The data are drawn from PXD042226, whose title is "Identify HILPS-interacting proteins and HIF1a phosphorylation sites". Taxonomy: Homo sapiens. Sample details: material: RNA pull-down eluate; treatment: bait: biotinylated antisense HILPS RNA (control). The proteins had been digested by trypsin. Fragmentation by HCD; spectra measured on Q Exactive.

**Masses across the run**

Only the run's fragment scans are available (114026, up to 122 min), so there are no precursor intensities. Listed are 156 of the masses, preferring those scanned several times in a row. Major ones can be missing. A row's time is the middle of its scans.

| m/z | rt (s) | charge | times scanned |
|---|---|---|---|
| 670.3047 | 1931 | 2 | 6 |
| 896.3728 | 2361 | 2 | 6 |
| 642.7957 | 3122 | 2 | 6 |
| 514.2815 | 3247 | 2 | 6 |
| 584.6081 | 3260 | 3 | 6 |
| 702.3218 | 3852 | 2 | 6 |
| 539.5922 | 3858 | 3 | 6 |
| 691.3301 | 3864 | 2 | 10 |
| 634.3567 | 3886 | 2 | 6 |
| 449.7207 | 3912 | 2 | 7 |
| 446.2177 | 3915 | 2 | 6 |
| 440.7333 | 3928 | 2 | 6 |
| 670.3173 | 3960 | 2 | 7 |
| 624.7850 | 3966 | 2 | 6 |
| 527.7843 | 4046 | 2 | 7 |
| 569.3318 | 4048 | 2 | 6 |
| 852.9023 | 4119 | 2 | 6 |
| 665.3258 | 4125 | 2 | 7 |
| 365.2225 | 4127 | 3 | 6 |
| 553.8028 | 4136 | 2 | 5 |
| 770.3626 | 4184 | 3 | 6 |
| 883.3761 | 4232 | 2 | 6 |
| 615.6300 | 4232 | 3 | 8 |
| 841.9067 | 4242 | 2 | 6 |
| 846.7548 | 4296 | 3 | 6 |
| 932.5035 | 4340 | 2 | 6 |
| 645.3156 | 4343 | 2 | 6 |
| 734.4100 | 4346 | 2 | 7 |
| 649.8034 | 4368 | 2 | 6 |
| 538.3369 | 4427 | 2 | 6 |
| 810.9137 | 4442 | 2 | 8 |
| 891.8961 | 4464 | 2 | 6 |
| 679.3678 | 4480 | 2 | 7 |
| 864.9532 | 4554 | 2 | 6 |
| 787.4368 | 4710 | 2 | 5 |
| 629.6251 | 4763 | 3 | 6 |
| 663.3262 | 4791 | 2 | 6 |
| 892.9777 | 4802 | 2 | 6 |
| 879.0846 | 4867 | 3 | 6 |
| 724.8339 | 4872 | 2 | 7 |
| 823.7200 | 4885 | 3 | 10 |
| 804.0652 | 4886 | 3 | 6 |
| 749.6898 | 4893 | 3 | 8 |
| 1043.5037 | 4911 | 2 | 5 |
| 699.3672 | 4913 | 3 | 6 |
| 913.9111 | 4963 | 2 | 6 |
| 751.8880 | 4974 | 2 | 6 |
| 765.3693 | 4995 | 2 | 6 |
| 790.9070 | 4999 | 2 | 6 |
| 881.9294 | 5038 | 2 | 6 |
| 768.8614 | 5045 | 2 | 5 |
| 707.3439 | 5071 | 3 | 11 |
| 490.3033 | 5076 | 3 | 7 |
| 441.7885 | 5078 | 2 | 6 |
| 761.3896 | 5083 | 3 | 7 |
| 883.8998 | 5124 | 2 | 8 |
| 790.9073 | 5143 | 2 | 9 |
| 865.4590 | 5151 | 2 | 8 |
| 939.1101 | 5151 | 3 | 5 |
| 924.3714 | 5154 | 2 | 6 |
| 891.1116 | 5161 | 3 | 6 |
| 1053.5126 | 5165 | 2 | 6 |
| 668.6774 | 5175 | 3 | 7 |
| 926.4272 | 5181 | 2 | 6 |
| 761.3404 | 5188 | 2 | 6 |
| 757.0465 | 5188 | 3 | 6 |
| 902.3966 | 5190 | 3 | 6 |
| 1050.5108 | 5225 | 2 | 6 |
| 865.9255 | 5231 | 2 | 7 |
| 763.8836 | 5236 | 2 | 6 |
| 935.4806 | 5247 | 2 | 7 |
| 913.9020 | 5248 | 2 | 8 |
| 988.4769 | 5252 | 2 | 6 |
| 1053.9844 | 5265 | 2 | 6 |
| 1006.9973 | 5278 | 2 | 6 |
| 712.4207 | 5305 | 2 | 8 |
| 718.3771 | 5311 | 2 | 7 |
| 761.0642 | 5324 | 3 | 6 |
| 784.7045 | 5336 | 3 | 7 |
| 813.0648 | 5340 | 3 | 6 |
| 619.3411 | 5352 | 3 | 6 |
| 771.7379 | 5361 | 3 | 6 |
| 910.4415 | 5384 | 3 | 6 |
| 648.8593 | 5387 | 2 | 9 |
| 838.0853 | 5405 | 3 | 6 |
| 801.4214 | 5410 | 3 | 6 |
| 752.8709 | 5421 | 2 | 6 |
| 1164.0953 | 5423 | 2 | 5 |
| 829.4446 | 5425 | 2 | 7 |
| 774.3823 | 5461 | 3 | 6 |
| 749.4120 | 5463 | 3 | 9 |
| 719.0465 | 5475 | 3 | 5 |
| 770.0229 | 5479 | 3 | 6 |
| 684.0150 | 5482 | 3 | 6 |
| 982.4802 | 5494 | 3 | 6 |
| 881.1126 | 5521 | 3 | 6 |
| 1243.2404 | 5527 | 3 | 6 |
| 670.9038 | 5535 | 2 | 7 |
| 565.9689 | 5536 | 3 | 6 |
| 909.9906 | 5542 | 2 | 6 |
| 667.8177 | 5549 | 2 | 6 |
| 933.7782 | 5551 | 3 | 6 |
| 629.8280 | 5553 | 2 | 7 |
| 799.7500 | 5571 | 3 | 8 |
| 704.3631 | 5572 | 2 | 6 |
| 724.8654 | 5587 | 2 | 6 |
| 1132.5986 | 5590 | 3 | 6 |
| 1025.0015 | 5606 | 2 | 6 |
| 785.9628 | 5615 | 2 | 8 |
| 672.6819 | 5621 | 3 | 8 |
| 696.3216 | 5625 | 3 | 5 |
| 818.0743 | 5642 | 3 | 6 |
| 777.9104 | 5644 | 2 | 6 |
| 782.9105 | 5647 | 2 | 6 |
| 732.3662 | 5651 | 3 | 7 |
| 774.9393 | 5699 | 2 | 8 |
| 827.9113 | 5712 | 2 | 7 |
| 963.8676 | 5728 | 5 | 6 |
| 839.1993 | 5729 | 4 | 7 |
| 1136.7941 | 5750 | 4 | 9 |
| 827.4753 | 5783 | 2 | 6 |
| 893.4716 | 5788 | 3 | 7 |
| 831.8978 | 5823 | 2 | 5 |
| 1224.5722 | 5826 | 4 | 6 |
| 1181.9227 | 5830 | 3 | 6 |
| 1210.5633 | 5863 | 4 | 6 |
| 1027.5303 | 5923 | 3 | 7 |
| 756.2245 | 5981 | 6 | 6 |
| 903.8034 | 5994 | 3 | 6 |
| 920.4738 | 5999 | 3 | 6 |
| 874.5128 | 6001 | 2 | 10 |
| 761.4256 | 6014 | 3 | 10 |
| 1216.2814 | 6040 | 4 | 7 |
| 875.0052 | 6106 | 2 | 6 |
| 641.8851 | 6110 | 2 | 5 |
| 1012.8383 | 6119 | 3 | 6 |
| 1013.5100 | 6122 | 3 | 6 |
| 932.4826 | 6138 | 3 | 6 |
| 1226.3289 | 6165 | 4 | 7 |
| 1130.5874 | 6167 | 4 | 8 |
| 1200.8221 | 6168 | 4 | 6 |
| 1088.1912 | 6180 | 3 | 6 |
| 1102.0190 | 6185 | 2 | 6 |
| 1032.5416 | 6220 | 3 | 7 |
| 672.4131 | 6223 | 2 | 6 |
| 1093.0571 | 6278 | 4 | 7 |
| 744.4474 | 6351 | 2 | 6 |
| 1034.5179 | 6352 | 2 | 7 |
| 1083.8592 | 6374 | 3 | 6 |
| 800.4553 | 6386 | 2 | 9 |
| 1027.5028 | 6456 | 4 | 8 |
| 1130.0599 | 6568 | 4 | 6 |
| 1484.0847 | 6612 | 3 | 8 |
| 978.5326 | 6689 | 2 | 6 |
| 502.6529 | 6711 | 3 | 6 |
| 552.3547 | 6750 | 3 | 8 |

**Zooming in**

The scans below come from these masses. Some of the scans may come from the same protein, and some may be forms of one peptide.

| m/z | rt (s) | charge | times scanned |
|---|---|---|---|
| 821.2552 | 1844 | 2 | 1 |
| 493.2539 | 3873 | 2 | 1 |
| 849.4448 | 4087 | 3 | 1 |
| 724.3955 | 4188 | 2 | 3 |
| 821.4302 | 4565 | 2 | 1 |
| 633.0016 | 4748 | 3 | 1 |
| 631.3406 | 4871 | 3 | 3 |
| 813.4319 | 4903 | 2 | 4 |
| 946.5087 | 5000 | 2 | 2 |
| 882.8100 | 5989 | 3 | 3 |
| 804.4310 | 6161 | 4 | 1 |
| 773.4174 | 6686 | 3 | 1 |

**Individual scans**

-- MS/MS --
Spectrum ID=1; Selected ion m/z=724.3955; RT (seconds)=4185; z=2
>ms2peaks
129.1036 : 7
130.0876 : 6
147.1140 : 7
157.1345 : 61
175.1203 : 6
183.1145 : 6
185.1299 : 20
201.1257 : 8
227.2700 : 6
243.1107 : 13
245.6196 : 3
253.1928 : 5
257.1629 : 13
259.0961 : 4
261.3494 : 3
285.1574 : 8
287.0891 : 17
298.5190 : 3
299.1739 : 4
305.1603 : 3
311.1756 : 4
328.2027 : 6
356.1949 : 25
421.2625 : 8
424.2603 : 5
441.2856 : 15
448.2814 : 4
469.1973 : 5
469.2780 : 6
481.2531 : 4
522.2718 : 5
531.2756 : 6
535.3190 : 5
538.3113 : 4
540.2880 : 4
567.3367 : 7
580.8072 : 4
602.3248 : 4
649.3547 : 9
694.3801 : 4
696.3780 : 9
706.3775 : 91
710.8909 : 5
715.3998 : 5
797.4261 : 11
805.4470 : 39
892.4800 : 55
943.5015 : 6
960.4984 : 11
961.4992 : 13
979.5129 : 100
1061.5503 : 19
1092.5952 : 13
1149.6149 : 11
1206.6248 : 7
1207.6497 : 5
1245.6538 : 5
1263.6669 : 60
Ranked matches:
  AIGGGLSSVGGGSSTIK [high]
Source protein: Keratin, type II cytoskeletal 6A (KRT6A, P02538) (or a close relative), a common contaminant
Ions assigned: y11 (979.51), y8 (706.38), a2 (157.13), y15 (1263.67), y10 (892.48), y9 (805.45), b5 (356.19), b2 (185.13), a6 (441.29), y12 (1092.60), y11-H2O (961.50), y13 (1149.61), y7 (649.35), int. IGGG (285.16), int. LS (201.13), y1-H2O (129.10), y1 (147.11), int. LS-H2O (183.11), a5 (328.20), b6 (469.28), y1-NH3 (130.09), y15-H2O (1245.65), precursor-H2O(2+) (715.40), y5 (535.32), y4 (448.28), b4 (299.17), y11-H2O(2+) (481.25)

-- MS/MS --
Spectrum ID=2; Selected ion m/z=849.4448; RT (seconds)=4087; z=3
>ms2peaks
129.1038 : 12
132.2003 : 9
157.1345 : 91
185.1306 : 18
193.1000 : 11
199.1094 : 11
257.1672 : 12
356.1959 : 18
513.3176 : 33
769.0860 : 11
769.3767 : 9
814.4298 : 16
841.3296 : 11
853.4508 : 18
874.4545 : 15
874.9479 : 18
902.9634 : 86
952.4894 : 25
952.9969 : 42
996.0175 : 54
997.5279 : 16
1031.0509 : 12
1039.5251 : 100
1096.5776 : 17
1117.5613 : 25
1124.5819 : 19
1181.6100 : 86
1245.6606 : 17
Compared with scan 1, this peptide measures about 1098.54 Da heavier. Recurring here: that scan's b2 and b5. Moved by the same mass: that scan's y1 to 1245.66 (y11 here).
Ranked matches:
  AIGGGLSSVGGGSSTIKYTTTSSSSRK [fairly high]
Source protein: Keratin, type II cytoskeletal 6A (KRT6A, P02538) (or a close relative), a common contaminant
Ions assigned: y21(2+) (1039.53), a2 (157.13), y18(2+) (902.96), y25(2+) (1181.61), y20(2+) (996.02), y19(2+) isotope (953.00), y19(2+) (952.49), y10 (1117.56), y23(2+) (1124.58), b2 (185.13), y8 (853.45), b5 (356.20), y11 (1245.66), y17(2+) (874.45), y1-H2O (129.10)

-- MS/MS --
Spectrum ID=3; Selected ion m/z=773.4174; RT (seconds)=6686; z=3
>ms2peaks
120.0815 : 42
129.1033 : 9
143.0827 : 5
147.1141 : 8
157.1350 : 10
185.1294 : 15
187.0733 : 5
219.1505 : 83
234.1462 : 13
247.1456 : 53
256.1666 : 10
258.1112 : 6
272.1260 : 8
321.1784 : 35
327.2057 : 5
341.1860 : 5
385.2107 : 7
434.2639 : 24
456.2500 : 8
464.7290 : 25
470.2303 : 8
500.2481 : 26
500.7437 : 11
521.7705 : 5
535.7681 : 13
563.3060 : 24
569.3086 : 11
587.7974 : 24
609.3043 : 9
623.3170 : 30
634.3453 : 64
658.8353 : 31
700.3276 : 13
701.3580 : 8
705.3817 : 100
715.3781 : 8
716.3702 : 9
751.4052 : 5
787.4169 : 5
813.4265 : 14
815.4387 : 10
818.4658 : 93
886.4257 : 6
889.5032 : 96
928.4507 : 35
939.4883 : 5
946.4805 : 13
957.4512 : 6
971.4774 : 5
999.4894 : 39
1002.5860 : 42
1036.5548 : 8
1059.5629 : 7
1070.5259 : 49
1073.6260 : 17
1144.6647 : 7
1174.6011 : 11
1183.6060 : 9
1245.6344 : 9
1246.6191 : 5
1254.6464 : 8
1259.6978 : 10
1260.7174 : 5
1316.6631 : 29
Ranked matches:
  VFPDKEVMLDAALALAAEISSK [high]
Source protein: Delta(3,5)-Delta(2,4)-dienoyl-CoA isomerase, mitochondrial (ECH1, Q13011)
Ions assigned: y7 (705.38), y9 (889.50), y8 (818.47), a2 (219.15), y6 (634.35), b2 (247.15), imm F (120.08), y10 (1002.59), y3 (321.18), b12(2+) (658.84), b11(2+) (623.32), b12 (1316.66), y4 (434.26), y5 (563.31), b10(2+) (587.80), y11 (1073.63), int. AL (185.13), y2 (234.15), b8 (946.48), b5-H2O (569.31), int. AAL (256.17), int. AL-CO (157.14), y13 (1259.70), b7 (815.44), y1-H2O (129.10), b6 (716.37), b11 (1245.63), int. PDKE (470.23), y20(2+) (1036.55), b13(2+) (715.38), y1 (147.11), int. AAE (272.13), b9 (1059.56), y12 (1144.66), int. LAAE (385.21), int. DAA (258.11), int. DA (187.07), int. PDK (341.19), int. AALA (327.21), int. AA (143.08), b9-NH3(2+) (521.77)

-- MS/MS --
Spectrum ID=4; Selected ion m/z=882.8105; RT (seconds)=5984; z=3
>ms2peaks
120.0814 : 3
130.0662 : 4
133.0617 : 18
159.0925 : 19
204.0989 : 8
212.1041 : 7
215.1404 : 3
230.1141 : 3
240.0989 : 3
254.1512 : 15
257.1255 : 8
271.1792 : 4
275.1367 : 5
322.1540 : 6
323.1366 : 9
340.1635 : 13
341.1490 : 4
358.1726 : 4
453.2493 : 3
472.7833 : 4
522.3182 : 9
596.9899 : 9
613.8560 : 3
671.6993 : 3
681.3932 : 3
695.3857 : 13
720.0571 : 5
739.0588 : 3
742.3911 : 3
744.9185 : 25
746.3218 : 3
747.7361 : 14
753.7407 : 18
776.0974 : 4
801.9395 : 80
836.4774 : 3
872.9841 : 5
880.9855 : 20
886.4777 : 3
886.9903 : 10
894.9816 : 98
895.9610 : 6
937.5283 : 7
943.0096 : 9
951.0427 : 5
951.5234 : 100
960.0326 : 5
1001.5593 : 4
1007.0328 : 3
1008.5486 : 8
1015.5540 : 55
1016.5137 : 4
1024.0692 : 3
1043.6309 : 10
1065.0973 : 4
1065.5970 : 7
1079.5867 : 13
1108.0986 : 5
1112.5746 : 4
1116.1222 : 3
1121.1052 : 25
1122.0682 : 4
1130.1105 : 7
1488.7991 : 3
Ranked matches: no confident match

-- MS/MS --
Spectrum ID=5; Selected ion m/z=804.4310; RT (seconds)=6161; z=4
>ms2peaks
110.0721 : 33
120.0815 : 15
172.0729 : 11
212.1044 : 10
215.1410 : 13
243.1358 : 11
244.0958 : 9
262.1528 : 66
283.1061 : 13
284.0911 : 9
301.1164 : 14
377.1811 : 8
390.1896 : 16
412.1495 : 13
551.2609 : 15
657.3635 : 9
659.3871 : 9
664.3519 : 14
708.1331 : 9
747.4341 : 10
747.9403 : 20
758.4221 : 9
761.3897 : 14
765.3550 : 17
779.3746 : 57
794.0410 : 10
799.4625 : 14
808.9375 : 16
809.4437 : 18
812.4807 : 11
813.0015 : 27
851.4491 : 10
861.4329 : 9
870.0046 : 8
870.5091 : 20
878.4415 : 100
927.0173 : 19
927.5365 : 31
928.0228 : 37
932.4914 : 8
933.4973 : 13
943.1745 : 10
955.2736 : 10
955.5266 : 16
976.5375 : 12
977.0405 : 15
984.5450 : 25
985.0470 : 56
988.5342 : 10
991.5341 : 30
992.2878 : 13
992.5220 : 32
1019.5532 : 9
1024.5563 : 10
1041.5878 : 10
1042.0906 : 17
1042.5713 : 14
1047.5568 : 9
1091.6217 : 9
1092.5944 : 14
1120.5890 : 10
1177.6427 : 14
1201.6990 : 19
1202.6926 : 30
Ranked matches: unidentified

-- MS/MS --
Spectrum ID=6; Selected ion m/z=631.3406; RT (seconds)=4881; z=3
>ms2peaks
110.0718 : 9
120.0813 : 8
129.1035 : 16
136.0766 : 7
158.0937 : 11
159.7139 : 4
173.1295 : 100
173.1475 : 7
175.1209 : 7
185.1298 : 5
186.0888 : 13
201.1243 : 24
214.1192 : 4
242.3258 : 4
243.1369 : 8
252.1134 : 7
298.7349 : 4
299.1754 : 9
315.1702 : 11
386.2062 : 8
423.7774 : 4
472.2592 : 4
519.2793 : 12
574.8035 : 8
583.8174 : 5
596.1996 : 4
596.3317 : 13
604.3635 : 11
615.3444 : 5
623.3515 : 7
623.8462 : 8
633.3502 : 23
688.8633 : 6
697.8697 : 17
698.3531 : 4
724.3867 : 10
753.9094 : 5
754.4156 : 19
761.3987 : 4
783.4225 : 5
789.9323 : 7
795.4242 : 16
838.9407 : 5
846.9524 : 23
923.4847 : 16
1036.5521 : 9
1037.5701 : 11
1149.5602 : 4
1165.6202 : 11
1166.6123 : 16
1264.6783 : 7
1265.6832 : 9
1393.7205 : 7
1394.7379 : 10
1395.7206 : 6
Ranked matches:
  TVNALEVELQAQH(+57.02)NLR [medium]
Ions assigned: a2 (173.13), b2 (201.12), y7 (923.48), y6 (795.42), int. NA (186.09), y4 (596.33), y1-NH3 (158.09), b3 (315.17), y9 (1165.62), y5 (724.39), int. NAL (299.18), imm H (110.07), y8 (1036.55), y10 isotope (1265.68), y10-H2O(2+) (623.85), b4 (386.21), int. LE (243.14), y9-NH3(2+) (574.80), y11 (1393.72), y1 (175.12), y10 (1264.68), int. AL (185.13), y12(2+) (753.91), int. VN (214.12)

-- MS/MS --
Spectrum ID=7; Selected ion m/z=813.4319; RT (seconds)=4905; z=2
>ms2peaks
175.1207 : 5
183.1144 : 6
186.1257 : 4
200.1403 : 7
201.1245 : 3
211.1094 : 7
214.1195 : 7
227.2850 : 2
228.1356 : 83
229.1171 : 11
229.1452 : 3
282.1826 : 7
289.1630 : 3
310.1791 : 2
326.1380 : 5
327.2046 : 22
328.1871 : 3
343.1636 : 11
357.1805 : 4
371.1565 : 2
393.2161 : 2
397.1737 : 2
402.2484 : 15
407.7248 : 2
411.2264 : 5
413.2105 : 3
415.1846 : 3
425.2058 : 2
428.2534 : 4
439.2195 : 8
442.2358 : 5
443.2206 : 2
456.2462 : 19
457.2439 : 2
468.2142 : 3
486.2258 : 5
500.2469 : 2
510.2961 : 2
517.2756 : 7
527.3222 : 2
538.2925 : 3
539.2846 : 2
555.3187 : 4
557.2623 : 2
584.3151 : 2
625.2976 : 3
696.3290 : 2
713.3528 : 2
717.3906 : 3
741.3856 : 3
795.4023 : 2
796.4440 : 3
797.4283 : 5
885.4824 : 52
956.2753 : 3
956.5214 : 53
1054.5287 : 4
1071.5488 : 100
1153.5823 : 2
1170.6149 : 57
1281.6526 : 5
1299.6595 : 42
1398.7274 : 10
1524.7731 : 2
Ranked matches:
  LNVEVDAAPTVDLNR [high]
Source protein: Keratin, type I cuticular Ha1 (KRT31, Q15323) (or a close relative), a common contaminant
Ions assigned: y10 (1071.55), b2 (228.14), y11 (1170.61), y9 (956.52), y8 (885.48), y12 (1299.66), b3 (327.20), b4 (456.25), y3 (402.25), int. NVE (343.16), y13 (1398.73), b4-NH3 (439.22), y4 (517.28), a2 (200.14), b2-NH3 (211.11), int. NV (214.12), int. TV-H2O (183.11), y12-H2O (1281.65), y1 (175.12), a4 (428.25), int. NV-CO (186.13), b5 (555.32), y10-NH3 (1054.53), int. VDAA (357.18), y2 (289.16), int. VEV (328.19), int. TV (201.12), b5-NH3 (538.29), b7 (741.39), y6 (717.39), int. EVDA (415.18), b3-NH3 (310.18), y11-NH3 (1153.58), a5 (527.32), y7(2+) (407.72), y4-NH3 (500.25)

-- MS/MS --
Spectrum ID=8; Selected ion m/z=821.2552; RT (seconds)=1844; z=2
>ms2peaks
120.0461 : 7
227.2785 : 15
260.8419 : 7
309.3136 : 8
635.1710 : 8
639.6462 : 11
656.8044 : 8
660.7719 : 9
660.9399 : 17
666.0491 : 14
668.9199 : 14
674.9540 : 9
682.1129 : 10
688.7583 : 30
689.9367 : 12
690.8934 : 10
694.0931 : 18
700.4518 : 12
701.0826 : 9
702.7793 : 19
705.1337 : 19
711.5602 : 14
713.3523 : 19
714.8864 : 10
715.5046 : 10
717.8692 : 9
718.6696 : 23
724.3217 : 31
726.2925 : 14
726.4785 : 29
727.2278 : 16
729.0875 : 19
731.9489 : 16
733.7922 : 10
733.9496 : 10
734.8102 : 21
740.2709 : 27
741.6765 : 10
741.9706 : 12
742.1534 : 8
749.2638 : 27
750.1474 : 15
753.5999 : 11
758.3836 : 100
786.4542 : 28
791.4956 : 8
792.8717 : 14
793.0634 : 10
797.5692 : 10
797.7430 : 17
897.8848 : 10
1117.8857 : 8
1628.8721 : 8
Ranked matches: no peptide assigned

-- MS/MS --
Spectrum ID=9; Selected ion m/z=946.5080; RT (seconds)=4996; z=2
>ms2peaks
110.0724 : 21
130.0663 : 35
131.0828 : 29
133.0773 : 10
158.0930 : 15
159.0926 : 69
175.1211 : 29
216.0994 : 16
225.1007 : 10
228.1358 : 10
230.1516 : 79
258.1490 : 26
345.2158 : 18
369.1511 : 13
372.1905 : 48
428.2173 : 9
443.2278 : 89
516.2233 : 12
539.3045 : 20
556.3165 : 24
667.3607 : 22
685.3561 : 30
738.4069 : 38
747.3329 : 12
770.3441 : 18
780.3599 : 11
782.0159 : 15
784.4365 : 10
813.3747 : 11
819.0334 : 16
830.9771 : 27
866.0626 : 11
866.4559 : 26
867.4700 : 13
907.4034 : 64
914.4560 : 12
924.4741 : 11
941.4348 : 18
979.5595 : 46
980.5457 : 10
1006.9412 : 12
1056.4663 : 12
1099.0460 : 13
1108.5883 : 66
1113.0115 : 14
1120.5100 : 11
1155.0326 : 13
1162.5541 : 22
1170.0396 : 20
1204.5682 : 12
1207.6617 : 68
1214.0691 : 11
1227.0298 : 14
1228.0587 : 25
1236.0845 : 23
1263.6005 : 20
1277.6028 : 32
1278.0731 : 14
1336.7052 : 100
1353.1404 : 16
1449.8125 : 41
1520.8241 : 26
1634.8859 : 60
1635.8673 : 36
Ranked matches:
  (+57.02)-TVNALEVELQAQHNLR [fairly high]
Ions assigned: y11 (1336.71), b4 (443.23), a2 (230.15), y10 (1207.66), y9 (1108.59), y14 (1634.89), b3 (372.19), y8 (979.56), y12 (1449.81), y6 (738.41), b6 (685.36), y1 (175.12), a1 (131.08), y7 (866.46), y13 (1520.82), b2 (258.15), b5 (556.32), y5 (667.36), imm H (110.07), y4 (539.30), y1-NH3 (158.09), y15(2+) (867.47), b7 (784.44), int. NL (228.14), int. NALE (428.22)

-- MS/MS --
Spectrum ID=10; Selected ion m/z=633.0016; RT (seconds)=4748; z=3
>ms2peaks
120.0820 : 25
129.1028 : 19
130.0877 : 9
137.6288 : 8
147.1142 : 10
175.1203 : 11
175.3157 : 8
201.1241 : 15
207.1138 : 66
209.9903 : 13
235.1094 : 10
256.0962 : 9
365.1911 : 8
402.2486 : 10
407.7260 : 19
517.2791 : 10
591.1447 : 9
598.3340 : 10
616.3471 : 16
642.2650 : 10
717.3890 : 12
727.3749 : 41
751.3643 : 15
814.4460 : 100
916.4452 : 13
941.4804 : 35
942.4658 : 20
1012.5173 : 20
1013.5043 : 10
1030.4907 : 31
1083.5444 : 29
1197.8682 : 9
Against scan 7, this peptide measures about 271.13 Da heavier. The peaks in common include that scan's y1, y3, y4, y6 and y7(2+). Shifted by that mass: scan 7's b3 to 598.33 (b5 here), b4 to 727.37 (b6 here), b7 to 1012.52 (b9 here).
Ranked matches:
  DRLNVEVDAAPTVDLNR [high]
Source protein: Keratin, type I cuticular Ha1 (KRT31, Q15323) (or a close relative), a common contaminant
Ions assigned: y7 (814.45), b6 (727.37), b8 (941.48), b10 (1083.54), b9 (1012.52), y7(2+) (407.73), y5 (616.35), int. TV (201.12), y6 (717.39), y1 (175.12), y4 (517.28), b5 (598.33), y3 (402.25)

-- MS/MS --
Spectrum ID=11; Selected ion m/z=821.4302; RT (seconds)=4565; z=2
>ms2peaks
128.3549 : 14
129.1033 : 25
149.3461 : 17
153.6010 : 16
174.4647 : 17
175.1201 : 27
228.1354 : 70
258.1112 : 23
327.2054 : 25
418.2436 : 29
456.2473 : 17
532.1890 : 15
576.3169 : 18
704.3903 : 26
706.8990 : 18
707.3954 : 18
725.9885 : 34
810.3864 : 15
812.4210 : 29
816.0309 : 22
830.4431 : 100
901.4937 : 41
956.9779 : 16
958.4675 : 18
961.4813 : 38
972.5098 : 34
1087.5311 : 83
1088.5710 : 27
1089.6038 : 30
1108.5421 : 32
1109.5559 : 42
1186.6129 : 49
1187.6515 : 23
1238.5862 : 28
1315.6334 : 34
Ranked matches:
  LNVEVDAAP(+15.99)TVDLNR [very low]
Source protein: Keratin, type I cuticular Ha1 (KRT31, Q15323) (or a close relative), a common contaminant, if the peptide is right
Ions assigned: y7 (830.44), y10 (1087.53), b2 (228.14), y11 (1186.61), y9 (972.51), b11-NH3 (1108.54), b8 (812.42), y1 (175.12), b3 (327.21), int. DAA (258.11), b4 (456.25)

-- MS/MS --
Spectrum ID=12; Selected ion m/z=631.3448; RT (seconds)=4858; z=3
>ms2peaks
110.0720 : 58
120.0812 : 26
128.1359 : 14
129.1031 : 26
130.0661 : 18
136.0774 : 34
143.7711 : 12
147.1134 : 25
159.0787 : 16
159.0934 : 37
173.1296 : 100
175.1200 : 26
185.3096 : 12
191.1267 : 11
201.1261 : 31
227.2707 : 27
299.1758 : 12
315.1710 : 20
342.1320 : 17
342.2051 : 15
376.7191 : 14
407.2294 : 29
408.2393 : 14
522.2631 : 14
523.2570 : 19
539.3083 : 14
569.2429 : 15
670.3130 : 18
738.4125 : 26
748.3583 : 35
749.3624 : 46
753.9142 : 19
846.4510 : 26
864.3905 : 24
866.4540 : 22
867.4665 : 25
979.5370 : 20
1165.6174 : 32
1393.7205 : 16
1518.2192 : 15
Same neutral mass as scan 9, at another charge, but 2 min earlier. A modification may sit on another residue here, which would move the fragments between the two sites. The peaks in common include scan 9's y1, y4, y6, y7 and y8.
Ranked matches:
  TVNALEVE(+57.02)LQAQHNLR [medium]
Ions assigned: a2 (173.13), imm H (110.07), y9 (1165.62), b2 (201.13), y6 (738.41), y14(2+) (846.45), y1 (175.12), y7 (866.45), y8 (979.54), b3 (315.17), y12(2+) (753.91), y11 (1393.72), int. LEV (342.21), y4 (539.31), int. NAL (299.18)

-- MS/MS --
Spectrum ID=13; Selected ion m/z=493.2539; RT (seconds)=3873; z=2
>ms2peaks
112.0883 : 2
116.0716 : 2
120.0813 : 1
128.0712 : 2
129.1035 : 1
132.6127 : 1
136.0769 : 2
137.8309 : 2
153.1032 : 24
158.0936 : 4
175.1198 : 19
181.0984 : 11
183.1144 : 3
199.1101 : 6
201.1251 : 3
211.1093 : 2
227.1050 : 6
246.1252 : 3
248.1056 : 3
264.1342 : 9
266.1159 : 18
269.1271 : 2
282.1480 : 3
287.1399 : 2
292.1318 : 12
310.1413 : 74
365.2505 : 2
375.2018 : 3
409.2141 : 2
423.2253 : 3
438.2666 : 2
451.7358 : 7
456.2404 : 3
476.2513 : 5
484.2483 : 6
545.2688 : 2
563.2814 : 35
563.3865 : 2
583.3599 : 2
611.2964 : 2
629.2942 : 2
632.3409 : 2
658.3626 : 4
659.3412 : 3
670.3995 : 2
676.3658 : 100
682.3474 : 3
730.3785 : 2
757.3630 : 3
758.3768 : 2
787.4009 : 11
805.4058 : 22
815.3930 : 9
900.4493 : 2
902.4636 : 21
Ranked matches:
  TPQ(-17.03)ITSAER [low]
Ions assigned: y6 (676.37), b3 (310.14), y5 (563.28), y1 (175.12), b3-H2O (292.13), b2-H2O (181.10), y7 (787.40), precursor-H2O(2+) (484.25), b2 (199.11), y6-H2O (658.36), y1-NH3 (158.09), y3 (375.20), b7 (682.35), b4 (423.23), y6-NH3 (659.34), y5(2+) (282.15), y2-NH3 (287.14), imm R-NH3 (112.09), y5-H2O (545.27), b6 (611.30)

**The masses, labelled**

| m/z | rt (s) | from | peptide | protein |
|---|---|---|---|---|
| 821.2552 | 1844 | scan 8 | unknown | - |
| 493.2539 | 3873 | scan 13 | TPQ(-17.03)ITSAER (only a guess) | - |
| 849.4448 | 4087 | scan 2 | AIGGGLSSVGGGSSTIKYTTTSSSSRK | KRT6A (or a close relative), a contaminant |
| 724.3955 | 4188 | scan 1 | AIGGGLSSVGGGSSTIK | KRT6A (or a close relative), a contaminant |
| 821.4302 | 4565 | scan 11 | LNVEVDAAP(+15.99)TVDLNR (only a guess) | KRT31 (or a close relative), a contaminant, if the peptide is right |
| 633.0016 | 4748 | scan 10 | DRLNVEVDAAPTVDLNR | KRT31 (or a close relative), a contaminant |
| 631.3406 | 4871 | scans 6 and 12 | TVNALEVELQAQH(+57.02)NLR (uncertain) | - |
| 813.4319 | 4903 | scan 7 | LNVEVDAAPTVDLNR | KRT31 (or a close relative), a contaminant |
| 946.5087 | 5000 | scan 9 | (+57.02)-TVNALEVELQAQHNLR | - |
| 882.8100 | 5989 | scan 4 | unknown | - |
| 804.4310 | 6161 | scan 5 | unknown | - |
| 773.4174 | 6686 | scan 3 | VFPDKEVMLDAALALAAEISSK | ECH1 |

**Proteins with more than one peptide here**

- Scans 1 and 2: 2 peptides of Keratin, type II cytoskeletal 6A (KRT6A, P02538), a common contaminant. These scans cover residues 534-560 of its 564 residues. Each could also come from a close relative.
- Scans 7 and 10: 2 peptides of Keratin, type I cuticular Ha1 (KRT31, Q15323), a common contaminant. These scans cover residues 207-223 of its 416 residues. Scan 11 may belong here too.